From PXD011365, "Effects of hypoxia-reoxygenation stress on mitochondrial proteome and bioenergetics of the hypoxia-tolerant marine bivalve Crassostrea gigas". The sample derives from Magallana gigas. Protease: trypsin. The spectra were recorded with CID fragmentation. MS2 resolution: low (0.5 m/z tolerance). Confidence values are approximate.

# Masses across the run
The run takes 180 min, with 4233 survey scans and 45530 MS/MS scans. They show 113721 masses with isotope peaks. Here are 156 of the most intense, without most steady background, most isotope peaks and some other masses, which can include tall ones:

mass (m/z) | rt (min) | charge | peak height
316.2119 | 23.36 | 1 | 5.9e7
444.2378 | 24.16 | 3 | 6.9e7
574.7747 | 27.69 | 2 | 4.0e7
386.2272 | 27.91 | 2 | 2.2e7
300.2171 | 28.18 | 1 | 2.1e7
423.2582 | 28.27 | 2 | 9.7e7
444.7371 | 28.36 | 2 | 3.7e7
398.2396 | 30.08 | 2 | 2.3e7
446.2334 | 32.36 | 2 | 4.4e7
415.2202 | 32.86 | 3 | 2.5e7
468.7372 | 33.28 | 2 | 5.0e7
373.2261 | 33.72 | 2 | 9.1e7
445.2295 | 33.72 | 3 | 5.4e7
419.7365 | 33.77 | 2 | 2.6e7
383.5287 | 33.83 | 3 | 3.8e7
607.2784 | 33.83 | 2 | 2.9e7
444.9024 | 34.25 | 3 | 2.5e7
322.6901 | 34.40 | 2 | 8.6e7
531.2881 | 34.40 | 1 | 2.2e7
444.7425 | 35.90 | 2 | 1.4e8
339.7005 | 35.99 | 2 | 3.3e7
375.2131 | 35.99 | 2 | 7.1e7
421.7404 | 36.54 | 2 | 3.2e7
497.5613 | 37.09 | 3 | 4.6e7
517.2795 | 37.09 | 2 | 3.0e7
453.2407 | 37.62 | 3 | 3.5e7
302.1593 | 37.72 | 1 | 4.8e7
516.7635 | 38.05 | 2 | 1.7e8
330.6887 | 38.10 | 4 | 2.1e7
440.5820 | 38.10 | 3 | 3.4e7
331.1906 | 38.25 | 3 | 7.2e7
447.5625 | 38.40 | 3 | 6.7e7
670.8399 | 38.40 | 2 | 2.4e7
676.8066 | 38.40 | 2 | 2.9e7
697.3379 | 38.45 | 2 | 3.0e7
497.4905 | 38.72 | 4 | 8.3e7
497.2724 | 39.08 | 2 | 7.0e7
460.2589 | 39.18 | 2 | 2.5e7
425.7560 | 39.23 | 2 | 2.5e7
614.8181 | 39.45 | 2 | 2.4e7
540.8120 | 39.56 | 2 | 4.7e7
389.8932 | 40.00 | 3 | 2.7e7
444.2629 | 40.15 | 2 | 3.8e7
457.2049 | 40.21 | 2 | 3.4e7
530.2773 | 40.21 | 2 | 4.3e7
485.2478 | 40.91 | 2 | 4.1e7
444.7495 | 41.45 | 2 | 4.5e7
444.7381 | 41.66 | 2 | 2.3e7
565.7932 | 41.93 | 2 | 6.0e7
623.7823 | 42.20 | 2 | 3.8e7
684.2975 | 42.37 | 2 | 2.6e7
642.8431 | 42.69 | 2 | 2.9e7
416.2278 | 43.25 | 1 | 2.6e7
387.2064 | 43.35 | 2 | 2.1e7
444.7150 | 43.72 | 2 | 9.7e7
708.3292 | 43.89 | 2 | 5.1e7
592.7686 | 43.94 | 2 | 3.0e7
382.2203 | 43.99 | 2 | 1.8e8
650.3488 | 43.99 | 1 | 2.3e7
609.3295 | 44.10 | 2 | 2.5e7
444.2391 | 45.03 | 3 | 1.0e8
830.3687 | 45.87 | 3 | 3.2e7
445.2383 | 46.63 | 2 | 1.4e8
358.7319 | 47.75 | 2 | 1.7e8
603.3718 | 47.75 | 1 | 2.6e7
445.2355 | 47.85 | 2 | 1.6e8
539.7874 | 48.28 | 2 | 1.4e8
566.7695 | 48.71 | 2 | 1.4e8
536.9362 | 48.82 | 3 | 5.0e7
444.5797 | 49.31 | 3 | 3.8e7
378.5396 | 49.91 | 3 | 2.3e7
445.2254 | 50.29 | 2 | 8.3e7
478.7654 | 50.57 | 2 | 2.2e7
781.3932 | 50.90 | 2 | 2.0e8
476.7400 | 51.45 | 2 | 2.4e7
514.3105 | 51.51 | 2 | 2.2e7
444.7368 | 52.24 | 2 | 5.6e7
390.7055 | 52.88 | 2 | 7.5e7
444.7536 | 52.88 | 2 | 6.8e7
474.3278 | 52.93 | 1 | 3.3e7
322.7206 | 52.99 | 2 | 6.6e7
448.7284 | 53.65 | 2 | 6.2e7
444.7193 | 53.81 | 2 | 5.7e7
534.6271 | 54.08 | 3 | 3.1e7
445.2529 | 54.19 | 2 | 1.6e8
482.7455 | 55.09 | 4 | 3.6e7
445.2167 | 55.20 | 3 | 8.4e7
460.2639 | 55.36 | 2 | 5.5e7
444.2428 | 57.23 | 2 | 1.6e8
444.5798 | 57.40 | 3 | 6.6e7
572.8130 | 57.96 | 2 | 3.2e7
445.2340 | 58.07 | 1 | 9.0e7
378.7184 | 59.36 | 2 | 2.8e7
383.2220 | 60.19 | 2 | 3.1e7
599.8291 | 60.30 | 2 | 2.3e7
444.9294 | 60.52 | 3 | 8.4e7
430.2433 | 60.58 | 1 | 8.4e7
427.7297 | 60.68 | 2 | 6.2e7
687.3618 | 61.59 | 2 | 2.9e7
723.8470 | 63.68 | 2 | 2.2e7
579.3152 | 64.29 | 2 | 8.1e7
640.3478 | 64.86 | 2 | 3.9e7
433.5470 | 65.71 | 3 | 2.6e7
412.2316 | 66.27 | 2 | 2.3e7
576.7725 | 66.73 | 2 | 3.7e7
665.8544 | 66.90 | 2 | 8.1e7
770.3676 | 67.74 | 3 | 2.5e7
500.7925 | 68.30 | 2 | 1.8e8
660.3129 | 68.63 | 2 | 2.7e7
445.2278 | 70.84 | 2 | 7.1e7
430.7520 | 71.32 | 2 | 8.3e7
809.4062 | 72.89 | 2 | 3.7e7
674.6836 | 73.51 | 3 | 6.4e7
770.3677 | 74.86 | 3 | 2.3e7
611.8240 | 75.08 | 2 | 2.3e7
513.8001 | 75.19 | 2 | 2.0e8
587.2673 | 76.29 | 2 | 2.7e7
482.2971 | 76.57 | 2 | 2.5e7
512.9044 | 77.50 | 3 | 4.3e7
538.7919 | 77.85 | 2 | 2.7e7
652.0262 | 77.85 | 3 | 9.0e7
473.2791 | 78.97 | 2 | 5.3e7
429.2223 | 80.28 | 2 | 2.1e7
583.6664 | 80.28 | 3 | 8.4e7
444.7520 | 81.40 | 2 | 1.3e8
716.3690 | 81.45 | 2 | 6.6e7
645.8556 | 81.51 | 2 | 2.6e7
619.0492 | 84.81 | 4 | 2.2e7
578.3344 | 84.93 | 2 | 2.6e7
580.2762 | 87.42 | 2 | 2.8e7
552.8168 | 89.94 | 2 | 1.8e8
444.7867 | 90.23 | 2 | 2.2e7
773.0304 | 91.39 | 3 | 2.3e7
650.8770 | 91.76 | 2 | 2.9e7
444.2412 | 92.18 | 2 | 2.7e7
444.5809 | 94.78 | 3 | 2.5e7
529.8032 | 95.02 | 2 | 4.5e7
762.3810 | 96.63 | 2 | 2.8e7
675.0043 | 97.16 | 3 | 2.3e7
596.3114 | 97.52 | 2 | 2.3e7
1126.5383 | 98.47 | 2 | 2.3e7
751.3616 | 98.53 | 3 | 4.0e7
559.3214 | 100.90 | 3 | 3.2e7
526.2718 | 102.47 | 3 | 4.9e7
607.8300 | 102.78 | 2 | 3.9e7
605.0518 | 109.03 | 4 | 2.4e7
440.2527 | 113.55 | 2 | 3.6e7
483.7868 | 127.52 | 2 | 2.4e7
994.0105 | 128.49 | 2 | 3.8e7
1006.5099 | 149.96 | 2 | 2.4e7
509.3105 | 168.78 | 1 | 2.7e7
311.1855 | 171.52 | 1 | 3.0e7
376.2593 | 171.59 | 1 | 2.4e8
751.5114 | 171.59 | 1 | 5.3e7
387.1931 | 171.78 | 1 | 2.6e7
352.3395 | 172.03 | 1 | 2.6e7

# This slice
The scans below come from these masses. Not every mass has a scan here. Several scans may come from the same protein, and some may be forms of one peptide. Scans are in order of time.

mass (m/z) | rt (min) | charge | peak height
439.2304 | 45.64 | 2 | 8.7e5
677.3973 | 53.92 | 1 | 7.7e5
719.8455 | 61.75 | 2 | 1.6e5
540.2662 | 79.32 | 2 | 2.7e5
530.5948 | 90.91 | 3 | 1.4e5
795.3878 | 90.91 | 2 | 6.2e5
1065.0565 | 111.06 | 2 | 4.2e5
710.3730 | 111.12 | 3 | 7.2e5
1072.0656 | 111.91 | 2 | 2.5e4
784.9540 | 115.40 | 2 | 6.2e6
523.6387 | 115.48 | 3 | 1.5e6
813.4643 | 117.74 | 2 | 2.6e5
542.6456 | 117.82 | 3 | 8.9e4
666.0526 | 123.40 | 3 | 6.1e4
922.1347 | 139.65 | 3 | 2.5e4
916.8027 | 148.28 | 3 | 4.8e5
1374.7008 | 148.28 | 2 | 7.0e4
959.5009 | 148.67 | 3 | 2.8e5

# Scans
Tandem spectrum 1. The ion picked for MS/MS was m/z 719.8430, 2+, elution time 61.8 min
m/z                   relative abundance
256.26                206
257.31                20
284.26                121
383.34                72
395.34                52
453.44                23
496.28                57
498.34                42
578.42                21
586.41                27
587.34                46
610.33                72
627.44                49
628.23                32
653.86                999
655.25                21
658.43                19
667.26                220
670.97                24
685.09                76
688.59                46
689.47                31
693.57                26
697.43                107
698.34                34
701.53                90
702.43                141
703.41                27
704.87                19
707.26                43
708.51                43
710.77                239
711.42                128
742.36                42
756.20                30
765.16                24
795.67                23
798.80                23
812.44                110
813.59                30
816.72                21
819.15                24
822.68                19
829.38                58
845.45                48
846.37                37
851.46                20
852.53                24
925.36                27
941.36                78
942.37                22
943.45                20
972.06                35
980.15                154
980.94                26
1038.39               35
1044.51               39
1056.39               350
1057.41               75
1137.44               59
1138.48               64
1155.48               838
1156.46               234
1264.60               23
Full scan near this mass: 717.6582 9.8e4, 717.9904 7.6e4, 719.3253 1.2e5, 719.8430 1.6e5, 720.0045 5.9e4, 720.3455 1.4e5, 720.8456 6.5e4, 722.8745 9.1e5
Best candidate: (cam)-LIVDEDSNTGYR
Estimated confidence: 65%
Alternative assignments: none found
Peak identities:
y3: 395.34
y4: 496.28
y5: 610.33
y6: 697.43
y7: 812.44
y8: 941.36
y9: 1056.39
y10: 1155.48
y10++: 578.42
b2: 284.26
b3: 383.34
b4: 498.34
b5: 627.44
b6: 742.36
b7: 829.38
b9: 1044.51
b11: 1264.60
y9-H2O: 1038.39
y10-H2O: 1137.44
y10-NH3: 1138.48
b8-H2O: 925.36
a2: 256.26
precursor-H2O++: 710.77
y6 isotope: 698.34
y7 isotope: 813.59
y8 isotope: 942.37
y9 isotope: 1057.41
y10 isotope: 1156.46

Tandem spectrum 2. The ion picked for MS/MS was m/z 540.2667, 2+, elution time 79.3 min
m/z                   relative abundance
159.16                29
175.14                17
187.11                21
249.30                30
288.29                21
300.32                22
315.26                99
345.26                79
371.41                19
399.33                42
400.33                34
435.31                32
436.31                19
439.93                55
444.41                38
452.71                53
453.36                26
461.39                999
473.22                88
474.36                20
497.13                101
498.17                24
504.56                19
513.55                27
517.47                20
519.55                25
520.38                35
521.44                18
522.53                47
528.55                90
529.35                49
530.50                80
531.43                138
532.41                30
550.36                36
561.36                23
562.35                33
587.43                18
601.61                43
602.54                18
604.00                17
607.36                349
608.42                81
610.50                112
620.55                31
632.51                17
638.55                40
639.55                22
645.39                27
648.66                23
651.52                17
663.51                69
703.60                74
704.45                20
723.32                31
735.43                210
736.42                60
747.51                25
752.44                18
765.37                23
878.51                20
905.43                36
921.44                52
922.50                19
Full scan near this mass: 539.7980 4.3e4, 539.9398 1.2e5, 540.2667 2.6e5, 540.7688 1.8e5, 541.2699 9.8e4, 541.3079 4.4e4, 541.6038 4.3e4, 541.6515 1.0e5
Best candidate: SAWQGDFIR
Estimated confidence: 99%
Alternative assignments: none found
Peak identities:
y1: 175.14
y2: 288.29
y3: 435.31
y4: 550.36
y5: 607.36
y6: 735.43
y7: 921.44
y7++: 461.39
y8++: 497.13
b3: 345.26
b4: 473.22
b6: 645.39
b8: 905.43
precursor-H2O++: 531.43
b4 isotope: 474.36
y5 isotope: 608.42
y6 isotope: 736.42
y7 isotope: 922.50

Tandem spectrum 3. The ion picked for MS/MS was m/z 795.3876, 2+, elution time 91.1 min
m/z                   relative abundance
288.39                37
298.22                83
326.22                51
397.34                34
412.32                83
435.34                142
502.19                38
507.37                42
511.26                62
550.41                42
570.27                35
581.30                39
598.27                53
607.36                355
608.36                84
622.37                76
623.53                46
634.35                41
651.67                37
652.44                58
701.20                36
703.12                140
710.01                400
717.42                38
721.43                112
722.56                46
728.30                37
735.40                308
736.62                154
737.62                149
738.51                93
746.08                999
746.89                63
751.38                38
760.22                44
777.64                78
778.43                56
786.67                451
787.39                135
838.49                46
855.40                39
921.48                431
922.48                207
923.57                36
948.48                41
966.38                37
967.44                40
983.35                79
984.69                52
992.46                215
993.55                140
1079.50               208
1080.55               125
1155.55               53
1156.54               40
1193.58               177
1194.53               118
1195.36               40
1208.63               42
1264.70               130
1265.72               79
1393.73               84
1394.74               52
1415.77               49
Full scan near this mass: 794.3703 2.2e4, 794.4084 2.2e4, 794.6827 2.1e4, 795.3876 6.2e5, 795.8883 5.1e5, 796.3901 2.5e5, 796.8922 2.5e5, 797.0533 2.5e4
Against scan 2, this peptide measures about 510.24 Da heavier. Recurring here: scan 2's y3, y4, y5, y6 and y7. Shifted by that mass: scan 2's b3 to 855.40 (b8 here), b4 to 983.35 (b9 here), b6 to 1155.55 (b11 here), b8 to 1415.77 (b13 here).
Best candidate: VPEANSAWQGDFIR
Estimated confidence: 99%
Alternative assignments: none found
Peak identities:
y3: 435.34
y4: 550.41
y5: 607.36
y6: 735.40
y7: 921.48
y8: 992.46
y9: 1079.50
y10: 1193.58
y11: 1264.70
y12: 1393.73
y13++: 746.08
b3: 326.22
b4: 397.34
b5: 511.26
b6: 598.27
b8: 855.40
b9: 983.35
b11: 1155.55
b13: 1415.77
y6-H2O: 717.42
b6-NH3: 581.30
b7-NH3: 652.44
b8-NH3: 838.49
b9-NH3: 966.38
a3: 298.22
a6: 570.27
precursor-H2O++: 786.67
y5 isotope: 608.36
y7 isotope: 922.48
y8 isotope: 993.55
y9 isotope: 1080.55
b11 isotope: 1156.54
y10 isotope: 1194.53
y11 isotope: 1265.72
y12 isotope: 1394.74

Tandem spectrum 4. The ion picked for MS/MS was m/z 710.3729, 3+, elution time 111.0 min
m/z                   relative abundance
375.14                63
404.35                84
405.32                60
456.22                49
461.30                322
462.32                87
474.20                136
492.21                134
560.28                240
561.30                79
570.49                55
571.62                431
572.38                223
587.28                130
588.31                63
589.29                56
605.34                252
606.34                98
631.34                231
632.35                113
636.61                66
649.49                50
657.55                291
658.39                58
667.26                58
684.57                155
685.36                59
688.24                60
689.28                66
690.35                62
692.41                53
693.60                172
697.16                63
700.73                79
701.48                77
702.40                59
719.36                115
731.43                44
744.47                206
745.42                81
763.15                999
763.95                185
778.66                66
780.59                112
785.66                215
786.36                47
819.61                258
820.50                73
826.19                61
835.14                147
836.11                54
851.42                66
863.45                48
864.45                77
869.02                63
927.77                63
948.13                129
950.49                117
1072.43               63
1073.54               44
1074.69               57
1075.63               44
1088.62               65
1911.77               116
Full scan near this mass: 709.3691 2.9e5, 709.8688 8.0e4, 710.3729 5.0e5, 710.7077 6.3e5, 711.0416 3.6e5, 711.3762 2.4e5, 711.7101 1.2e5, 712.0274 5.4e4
Best candidate: SFSAVINPPQAC(cam)ILAVGGAEK
Estimated confidence: 99%
Alternative assignments: none found
Peak identities:
y4: 404.35
y5: 461.30
y6: 560.28
y7: 631.34
y8: 744.47
y11: 1088.62
y13++: 657.55
y15++: 763.15
y16++: 819.61
y17++: 869.02
y19++: 948.13
b5: 492.21
b6: 605.34
b7: 719.36
b13++: 693.60
b15++: 785.66
b16++: 835.14
b17++: 863.45
b19++: 927.77
b4-H2O: 375.14
b5-H2O: 474.20
b6-H2O: 587.28
b13-H2O++: 684.57
y5 isotope: 462.32
y6 isotope: 561.30
b6-H2O isotope: 588.31
b6 isotope: 606.34
y7 isotope: 632.35
y8 isotope: 745.42

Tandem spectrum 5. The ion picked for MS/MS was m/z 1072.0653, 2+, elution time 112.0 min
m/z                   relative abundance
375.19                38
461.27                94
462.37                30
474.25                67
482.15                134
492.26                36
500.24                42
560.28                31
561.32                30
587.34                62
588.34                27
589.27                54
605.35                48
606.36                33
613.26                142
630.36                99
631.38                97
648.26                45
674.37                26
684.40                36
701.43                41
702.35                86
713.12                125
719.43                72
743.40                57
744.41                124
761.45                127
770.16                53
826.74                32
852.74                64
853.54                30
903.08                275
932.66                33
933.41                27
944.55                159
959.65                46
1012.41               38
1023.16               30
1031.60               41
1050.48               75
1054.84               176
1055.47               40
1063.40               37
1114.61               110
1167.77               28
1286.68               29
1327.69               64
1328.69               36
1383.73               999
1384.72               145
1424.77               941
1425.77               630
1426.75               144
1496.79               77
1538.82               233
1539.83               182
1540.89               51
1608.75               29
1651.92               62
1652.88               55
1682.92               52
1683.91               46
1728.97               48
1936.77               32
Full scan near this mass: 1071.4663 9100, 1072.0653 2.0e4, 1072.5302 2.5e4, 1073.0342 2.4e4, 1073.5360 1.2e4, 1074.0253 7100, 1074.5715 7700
Compared with scan 4, the neutral mass is about 14.02 Da heavier. The peaks in common include that scan's b5, b6, b7, y5, y6, y7 and y8. Moved by the same mass, divided by the ion's charge: that scan's y15++ to 770.16.
Best candidate: SFSAVINPPQAC(pam)ILAVGGAEK
Estimated confidence: 70%
Alternative assignments: none found
Peak identities:
y5: 461.27
y6: 560.28
y7: 631.38
y8: 744.41
y10: 1031.60
y13: 1327.69
y14: 1424.77
y14++: 713.12
y15: 1538.82
y15++: 770.16
y16: 1651.92
b5: 492.26
b6: 605.35
b7: 719.43
b12: 1286.68
b16: 1682.92
y7-H2O: 613.26
b4-H2O: 375.19
b5-H2O: 474.25
b6-H2O: 587.34
b7-H2O: 701.43
b7-NH3: 702.35
y5 isotope: 462.37
y13 isotope: 1328.69
y14 isotope: 1425.77
y15 isotope: 1539.83
y16 isotope: 1652.88
b16 isotope: 1683.91

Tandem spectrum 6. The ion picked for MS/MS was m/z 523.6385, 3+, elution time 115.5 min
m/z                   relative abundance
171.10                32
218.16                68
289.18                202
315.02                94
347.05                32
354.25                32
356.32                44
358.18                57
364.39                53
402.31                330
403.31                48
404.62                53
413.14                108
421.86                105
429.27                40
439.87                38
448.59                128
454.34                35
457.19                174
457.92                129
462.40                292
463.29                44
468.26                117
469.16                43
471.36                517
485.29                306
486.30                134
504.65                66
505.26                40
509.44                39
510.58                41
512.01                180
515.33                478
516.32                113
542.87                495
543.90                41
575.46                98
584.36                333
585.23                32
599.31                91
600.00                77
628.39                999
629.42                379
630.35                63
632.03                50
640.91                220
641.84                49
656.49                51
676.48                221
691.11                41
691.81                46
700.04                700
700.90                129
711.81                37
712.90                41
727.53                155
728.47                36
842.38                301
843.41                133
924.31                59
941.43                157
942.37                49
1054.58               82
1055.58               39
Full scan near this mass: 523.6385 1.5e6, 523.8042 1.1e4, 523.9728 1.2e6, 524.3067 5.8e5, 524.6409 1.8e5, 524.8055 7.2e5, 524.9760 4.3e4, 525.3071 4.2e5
Best candidate: GLSNINQDVLLLAAK
Estimated confidence: 99%
Alternative assignments: none found
Peak identities:
y2: 218.16
y3: 289.18
y4: 402.31
y5: 515.33
y6: 628.39
y6++: 315.02
y7: 727.53
y10++: 542.87
y12++: 656.49
y13++: 700.04
b2: 171.10
b5: 485.29
b8: 842.38
b9: 941.43
b9++: 471.36
b10: 1054.58
b11++: 584.36
b12++: 640.91
b13++: 676.48
b14++: 711.81
b4-H2O: 354.25
b5-NH3: 468.26
b9-H2O++: 462.40
b11-H2O++: 575.46
a5: 457.19
y8++ or b8++: 421.86
b6 or y11++: 599.31
y4 isotope: 403.31
b5-NH3 isotope: 469.16
b5 isotope: 486.30
y5 isotope: 516.32
y6 isotope: 629.42
y7 isotope: 728.47
b8 isotope: 843.41
b9 isotope: 942.37
b10 isotope: 1055.58

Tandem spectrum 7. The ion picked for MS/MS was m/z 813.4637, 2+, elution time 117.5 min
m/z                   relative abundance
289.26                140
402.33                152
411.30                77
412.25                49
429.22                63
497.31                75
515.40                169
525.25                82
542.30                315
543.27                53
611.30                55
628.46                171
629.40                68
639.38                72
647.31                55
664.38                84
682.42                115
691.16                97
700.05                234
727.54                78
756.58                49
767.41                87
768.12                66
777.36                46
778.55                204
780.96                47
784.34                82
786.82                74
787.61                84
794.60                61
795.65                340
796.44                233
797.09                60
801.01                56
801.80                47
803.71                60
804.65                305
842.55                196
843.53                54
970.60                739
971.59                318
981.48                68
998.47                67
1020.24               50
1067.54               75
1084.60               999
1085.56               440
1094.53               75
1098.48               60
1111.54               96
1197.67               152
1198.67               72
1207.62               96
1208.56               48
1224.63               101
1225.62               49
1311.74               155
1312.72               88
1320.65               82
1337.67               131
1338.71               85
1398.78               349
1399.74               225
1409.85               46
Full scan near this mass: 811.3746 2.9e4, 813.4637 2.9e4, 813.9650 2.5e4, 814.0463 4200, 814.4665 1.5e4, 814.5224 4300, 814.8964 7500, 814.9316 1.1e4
Relative to scan 6, the neutral mass is about 57.02 Da heavier. Shared peaks include that scan's y3, y4, y5, y6, y7 and y13++. Shifted by that mass: scan 6's b5 to 542.30, b9 to 998.47, b10 to 1111.54.
Best candidate: (cam)-GLSNINQDVLLLAAK
Estimated confidence: 55%
Alternative assignments: none found
Peak identities:
y3: 289.26
y4: 402.33
y5: 515.40
y6: 628.46
y7: 727.54
y8: 842.55
y9: 970.60
y10: 1084.60
y11: 1197.67
y12: 1311.74
y13: 1398.78
y13++: 700.05
y14++: 756.58
b4: 429.22
b5: 542.30
b7: 784.34
b9: 998.47
b10: 1111.54
b11: 1224.63
b12: 1337.67
y5-H2O: 497.31
y10-NH3: 1067.54
b4-H2O: 411.30
b5-NH3: 525.25
b6-NH3: 639.38
b7-NH3: 767.41
b9-NH3: 981.48
b10-NH3: 1094.53
b11-NH3: 1207.62
b12-NH3: 1320.65
precursor-H2O++: 804.65
b5 isotope: 543.27
y6 isotope: 629.40
y8 isotope: 843.53
y9 isotope: 971.59
y10 isotope: 1085.56
y11 isotope: 1198.67
b11-NH3 isotope: 1208.56
b11 isotope: 1225.62
y12 isotope: 1312.72
b12 isotope: 1338.71
y13 isotope: 1399.74

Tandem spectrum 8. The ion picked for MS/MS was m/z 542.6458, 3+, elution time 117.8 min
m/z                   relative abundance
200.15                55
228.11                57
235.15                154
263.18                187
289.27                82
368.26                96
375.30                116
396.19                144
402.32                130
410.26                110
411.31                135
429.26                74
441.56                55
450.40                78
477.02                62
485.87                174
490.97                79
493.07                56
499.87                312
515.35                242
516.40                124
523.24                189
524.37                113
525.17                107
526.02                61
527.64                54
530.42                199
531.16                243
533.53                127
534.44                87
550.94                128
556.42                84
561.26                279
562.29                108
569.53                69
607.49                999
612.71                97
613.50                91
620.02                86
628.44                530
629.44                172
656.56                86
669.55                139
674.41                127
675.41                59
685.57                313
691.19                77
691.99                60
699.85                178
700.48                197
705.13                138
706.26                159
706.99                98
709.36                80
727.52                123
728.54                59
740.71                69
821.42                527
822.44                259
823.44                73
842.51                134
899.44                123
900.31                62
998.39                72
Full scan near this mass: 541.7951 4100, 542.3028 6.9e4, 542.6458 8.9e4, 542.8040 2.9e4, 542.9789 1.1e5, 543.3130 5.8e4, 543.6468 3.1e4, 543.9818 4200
Compared with scan 6, this peptide measures about 57.02 Da heavier. Recurring here: that scan's y3, y4, y5, y6, y7, y12++ and y13++. Shifted by that mass, divided by the ion's charge: scan 6's b2 to 228.11, b8 to 899.44, b9 to 998.39, b9++ to 499.87, b11++ to 612.71.
Best candidate: (cam)-GLSNINQDVLLLAAK
Estimated confidence: 65%
Alternative assignments: none found
Peak identities:
y3: 289.27
y4: 402.32
y5: 515.35
y6: 628.44
y7: 727.52
y8: 842.51
y9++: 485.87
y12++: 656.56
y13++: 699.85
b2: 228.11
b4: 429.26
b8: 899.44
b8++: 450.40
b9: 998.39
b9++: 499.87
b10++: 556.42
b11++: 612.71
b12++: 669.55
b13++: 705.13
b14++: 740.71
b9-H2O++: 490.97
y6 isotope: 629.44
y7 isotope: 728.54
b8 isotope: 900.31

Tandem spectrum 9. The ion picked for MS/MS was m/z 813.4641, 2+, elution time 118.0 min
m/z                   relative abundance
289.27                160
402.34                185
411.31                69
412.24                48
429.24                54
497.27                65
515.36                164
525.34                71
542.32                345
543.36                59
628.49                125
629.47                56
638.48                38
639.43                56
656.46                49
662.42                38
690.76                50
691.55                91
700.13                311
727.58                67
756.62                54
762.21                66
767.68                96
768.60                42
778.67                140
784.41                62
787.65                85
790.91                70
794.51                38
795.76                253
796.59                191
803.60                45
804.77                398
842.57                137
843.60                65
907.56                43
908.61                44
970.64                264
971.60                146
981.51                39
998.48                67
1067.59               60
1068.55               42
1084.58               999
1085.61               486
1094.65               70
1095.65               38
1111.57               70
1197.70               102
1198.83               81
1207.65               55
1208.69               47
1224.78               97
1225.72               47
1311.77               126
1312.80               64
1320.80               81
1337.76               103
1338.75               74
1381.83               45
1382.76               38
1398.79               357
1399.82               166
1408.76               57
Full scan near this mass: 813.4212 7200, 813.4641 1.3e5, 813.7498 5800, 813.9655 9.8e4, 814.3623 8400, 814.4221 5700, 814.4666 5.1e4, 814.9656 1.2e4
Best candidate: (cam)-GLSNINQDVLLLAAK
Estimated confidence: 50%
Alternative assignments: none found
Peak identities:
y3: 289.27
y4: 402.34
y5: 515.36
y6: 628.49
y7: 727.58
y8: 842.57
y9: 970.64
y10: 1084.58
y11: 1197.70
y12: 1311.77
y13: 1398.79
y13++: 700.13
y14++: 756.62
b4: 429.24
b5: 542.32
b7: 784.41
b9: 998.48
b10: 1111.57
b11: 1224.78
b12: 1337.76
b13: 1408.76
y5-H2O: 497.27
y10-NH3: 1067.59
y13-NH3: 1381.83
b4-H2O: 411.31
b5-NH3: 525.34
b6-H2O: 638.48
b6-NH3: 639.43
b9-NH3: 981.51
b10-NH3: 1094.65
b11-NH3: 1207.65
b12-NH3: 1320.80
precursor-H2O++: 804.77
b5 isotope: 543.36
y6 isotope: 629.47
y8 isotope: 843.60
y9 isotope: 971.60
y10-NH3 isotope: 1068.55
y10 isotope: 1085.61
b10-NH3 isotope: 1095.65
y11 isotope: 1198.83
b11-NH3 isotope: 1208.69
b11 isotope: 1225.72
y12 isotope: 1312.80
b12 isotope: 1338.75
y13-NH3 isotope: 1382.76
y13 isotope: 1399.82

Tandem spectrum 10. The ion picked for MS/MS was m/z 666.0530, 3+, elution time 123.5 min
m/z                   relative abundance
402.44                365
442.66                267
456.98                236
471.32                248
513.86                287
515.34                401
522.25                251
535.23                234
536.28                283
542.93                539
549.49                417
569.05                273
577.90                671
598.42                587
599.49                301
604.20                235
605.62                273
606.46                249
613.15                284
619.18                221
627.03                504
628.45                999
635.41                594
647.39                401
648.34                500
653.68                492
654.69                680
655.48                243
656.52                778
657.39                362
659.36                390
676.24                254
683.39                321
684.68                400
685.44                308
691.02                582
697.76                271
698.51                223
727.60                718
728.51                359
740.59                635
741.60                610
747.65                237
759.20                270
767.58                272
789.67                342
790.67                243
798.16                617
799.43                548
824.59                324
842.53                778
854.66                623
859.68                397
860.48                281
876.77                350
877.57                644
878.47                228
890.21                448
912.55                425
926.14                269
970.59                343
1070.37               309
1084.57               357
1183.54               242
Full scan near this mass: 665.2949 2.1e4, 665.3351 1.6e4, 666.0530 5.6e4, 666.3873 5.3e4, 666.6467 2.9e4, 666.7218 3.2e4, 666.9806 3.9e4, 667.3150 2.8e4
Against scan 6, this peptide measures about 427.24 Da heavier. The peaks in common include that scan's y5, y6, y7, y10++ and y12++. Moved by the same mass, divided by the ion's charge: scan 6's b2 to 598.42 (b6 here), b5 to 912.55 (b9 here), b11++ to 798.16 (b15++ here), b12++ to 854.66 (b16++ here), b13++ to 890.21 (b17++ here).
Best candidate: ADIKGLSNINQDVLLLAAK
Estimated confidence: 99%
Alternative assignments: none found
Peak identities:
y5: 515.34
y6: 628.45
y7: 727.60
y8: 842.53
y9: 970.59
y10: 1084.57
y10++: 542.93
y12++: 656.52
y17+++: 604.20
b6: 598.42
b8: 799.43
b9: 912.55
b9++: 456.98
b10++: 513.86
b11++: 577.90
b12++: 635.41
b15++: 798.16
b16++: 854.66
b17++: 890.21
y14-H2O++: 747.65
b11-H2O++: 569.05
y7 isotope: 728.51

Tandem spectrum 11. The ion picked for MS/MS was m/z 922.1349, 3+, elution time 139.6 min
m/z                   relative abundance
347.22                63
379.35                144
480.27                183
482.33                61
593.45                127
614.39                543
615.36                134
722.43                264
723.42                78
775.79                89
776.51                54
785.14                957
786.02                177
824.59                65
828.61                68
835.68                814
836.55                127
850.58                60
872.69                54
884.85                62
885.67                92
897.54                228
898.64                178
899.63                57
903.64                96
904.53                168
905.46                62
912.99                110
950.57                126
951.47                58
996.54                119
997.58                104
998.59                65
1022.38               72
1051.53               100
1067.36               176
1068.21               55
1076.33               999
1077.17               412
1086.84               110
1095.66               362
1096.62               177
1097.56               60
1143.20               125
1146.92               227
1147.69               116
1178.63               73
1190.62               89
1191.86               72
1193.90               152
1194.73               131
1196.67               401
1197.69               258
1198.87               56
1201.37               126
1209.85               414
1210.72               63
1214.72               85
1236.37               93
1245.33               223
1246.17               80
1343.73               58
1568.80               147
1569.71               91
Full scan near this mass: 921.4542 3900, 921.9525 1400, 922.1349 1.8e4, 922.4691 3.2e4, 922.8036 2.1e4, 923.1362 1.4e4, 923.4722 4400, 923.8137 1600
Best candidate: FQAPAVPSVVVTPGAEYTDIELTGM(ox)R
Estimated confidence: 99%
Alternative assignments: none found
Peak identities:
y3: 379.35
y4: 480.27
y5: 593.45
y6: 722.43
y8: 950.57
y9: 1051.53
y10: 1214.72
y11: 1343.73
y14: 1568.80
y14++: 785.14
y15++: 835.68
y16++: 884.85
y20++: 1076.33
y23++: 1209.85
y24++: 1245.33
b3: 347.22
b6: 614.39
b9: 897.54
b10: 996.54
b11: 1095.66
b12: 1196.67
b20++: 1022.38
b21++: 1086.84
b22++: 1143.20
b23++: 1193.90
y24-H2O++: 1236.37
b12-H2O: 1178.63
b16++ or y14-H2O++: 775.79
b6 isotope: 615.36
y6 isotope: 723.42
y8 isotope: 951.47
b11 isotope: 1096.62
b12 isotope: 1197.69
y14 isotope: 1569.71

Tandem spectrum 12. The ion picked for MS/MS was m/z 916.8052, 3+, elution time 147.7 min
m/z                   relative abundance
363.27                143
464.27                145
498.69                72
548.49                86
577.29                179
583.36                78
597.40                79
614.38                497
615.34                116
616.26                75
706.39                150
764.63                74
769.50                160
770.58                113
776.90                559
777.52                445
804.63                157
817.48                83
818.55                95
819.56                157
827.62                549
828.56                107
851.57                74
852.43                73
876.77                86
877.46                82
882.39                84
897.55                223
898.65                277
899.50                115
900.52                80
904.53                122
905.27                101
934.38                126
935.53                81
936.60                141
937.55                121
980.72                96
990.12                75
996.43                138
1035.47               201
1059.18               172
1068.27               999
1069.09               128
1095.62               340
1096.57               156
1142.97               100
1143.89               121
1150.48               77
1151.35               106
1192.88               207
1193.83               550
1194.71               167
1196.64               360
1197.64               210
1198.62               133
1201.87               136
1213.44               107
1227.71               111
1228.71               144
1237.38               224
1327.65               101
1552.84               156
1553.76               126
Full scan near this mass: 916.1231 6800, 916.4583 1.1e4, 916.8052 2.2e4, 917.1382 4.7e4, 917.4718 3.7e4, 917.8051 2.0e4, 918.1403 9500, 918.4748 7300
Relative to scan 11, the neutral mass is about 15.99 Da lighter. Recurring here: that scan's b6, b9, b11, b12, b22++ and b23++. Moved by the same mass: that scan's y3 to 363.27, y4 to 464.27, y5 to 577.29, y6 to 706.39, y8 to 934.38.
Best candidate: FQAPAVPSVVVTPGAEYTDIELTGMR
Estimated confidence: 99%
Alternative assignments: none found
Peak identities:
y3: 363.27
y4: 464.27
y5: 577.29
y6: 706.39
y7: 819.56
y8: 934.38
y9: 1035.47
y10: 1198.62
y11: 1327.65
y14: 1552.84
y14++: 776.90
y15++: 827.62
y20++: 1068.27
y23++: 1201.87
y24++: 1237.38
b6: 614.38
b9: 897.55
b11: 1095.62
b11++: 548.49
b12: 1196.64
b22++: 1142.97
b23++: 1193.83
y15-H2O++: 818.55
y20-H2O++: 1059.18
b6-NH3: 597.40
b6 isotope: 615.34
y8 isotope: 935.53
b11 isotope: 1096.57
b12 isotope: 1197.64
y14 isotope: 1553.76

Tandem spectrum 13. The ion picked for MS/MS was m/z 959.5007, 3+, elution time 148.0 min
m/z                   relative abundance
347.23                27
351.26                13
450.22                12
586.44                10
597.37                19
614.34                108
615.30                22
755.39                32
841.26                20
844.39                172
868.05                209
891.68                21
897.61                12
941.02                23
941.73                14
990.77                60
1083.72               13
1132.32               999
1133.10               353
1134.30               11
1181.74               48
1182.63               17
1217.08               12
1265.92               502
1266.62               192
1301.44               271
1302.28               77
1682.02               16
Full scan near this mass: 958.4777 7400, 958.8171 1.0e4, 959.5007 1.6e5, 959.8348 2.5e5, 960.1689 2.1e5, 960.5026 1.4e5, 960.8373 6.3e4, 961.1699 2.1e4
Against scan 12, this peptide measures about 128.09 Da heavier. Recurring here: that scan's b6 and b9. Shifted by that mass, divided by the ion's charge: scan 12's y15++ to 891.68 (y16++ here), y20++ to 1132.32 (y21++ here), y23++ to 1265.92 (y24++ here), y24++ to 1301.44 (y25++ here).
Best candidate: FQAPAVPSVVVTPGAEYTDIELTGMRK
Estimated confidence: 90%
Alternative assignments: none found
Peak identities:
y16++: 891.68
y17++: 941.02
y18++: 990.77
y21++: 1132.32
y22++: 1181.74
y24++: 1265.92
y24+++: 844.39
y25++: 1301.44
y25+++: 868.05
b3: 347.23
b6: 614.34
b9: 897.61
b6 isotope: 615.30

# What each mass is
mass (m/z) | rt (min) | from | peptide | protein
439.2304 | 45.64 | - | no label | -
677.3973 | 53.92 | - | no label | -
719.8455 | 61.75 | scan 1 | (cam)-LIVDEDSNTGYR (uncertain) | Acetyltransferase component of pyruvate dehydrogenase complex (A0A8W8MV80), if the peptide is right
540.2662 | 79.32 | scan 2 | SAWQGDFIR | Acetyltransferase component of pyruvate dehydrogenase complex (A0A8W8MV80)
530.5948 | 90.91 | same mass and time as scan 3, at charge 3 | VPEANSAWQGDFIR | Acetyltransferase component of pyruvate dehydrogenase complex (A0A8W8MV80)
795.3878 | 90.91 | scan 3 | VPEANSAWQGDFIR | Acetyltransferase component of pyruvate dehydrogenase complex (A0A8W8MV80)
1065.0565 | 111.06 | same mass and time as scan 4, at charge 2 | SFSAVINPPQAC(cam)ILAVGGAEK | Acetyltransferase component of pyruvate dehydrogenase complex (A0A8W8MV80)
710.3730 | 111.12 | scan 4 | SFSAVINPPQAC(cam)ILAVGGAEK | Acetyltransferase component of pyruvate dehydrogenase complex (A0A8W8MV80)
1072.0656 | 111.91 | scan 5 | SFSAVINPPQAC(pam)ILAVGGAEK (uncertain) | Acetyltransferase component of pyruvate dehydrogenase complex (A0A8W8MV80), if the peptide is right
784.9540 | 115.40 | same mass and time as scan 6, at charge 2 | GLSNINQDVLLLAAK | Acetyltransferase component of pyruvate dehydrogenase complex (A0A8W8MV80)
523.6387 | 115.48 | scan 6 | GLSNINQDVLLLAAK | Acetyltransferase component of pyruvate dehydrogenase complex (A0A8W8MV80)
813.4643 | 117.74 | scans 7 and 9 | (cam)-GLSNINQDVLLLAAK (uncertain) | Acetyltransferase component of pyruvate dehydrogenase complex (A0A8W8MV80), if the peptide is right
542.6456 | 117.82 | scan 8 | (cam)-GLSNINQDVLLLAAK (uncertain) | Acetyltransferase component of pyruvate dehydrogenase complex (A0A8W8MV80), if the peptide is right
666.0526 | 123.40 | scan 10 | ADIKGLSNINQDVLLLAAK | Acetyltransferase component of pyruvate dehydrogenase complex (A0A8W8MV80)
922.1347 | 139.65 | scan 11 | FQAPAVPSVVVTPGAEYTDIELTGM(ox)R | Acetyltransferase component of pyruvate dehydrogenase complex (A0A8W8MV80)
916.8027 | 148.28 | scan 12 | FQAPAVPSVVVTPGAEYTDIELTGMR | Acetyltransferase component of pyruvate dehydrogenase complex (A0A8W8MV80)
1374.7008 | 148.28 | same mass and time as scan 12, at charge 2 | FQAPAVPSVVVTPGAEYTDIELTGMR | Acetyltransferase component of pyruvate dehydrogenase complex (A0A8W8MV80)
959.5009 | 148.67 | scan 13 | FQAPAVPSVVVTPGAEYTDIELTGMRK | Acetyltransferase component of pyruvate dehydrogenase complex (A0A8W8MV80)

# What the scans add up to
- Scans 2, 3, 4, 6, 10, 11, 12 and 13: 7 peptides of Acetyltransferase component of pyruvate dehydrogenase complex (A0A8W8MV80, Magallana gigas). These scans cover residues 297-323, 385-398, 423-441 and 469-489 of its 542 residues. Scans 1, 5, 7, 8 and 9 may belong here too.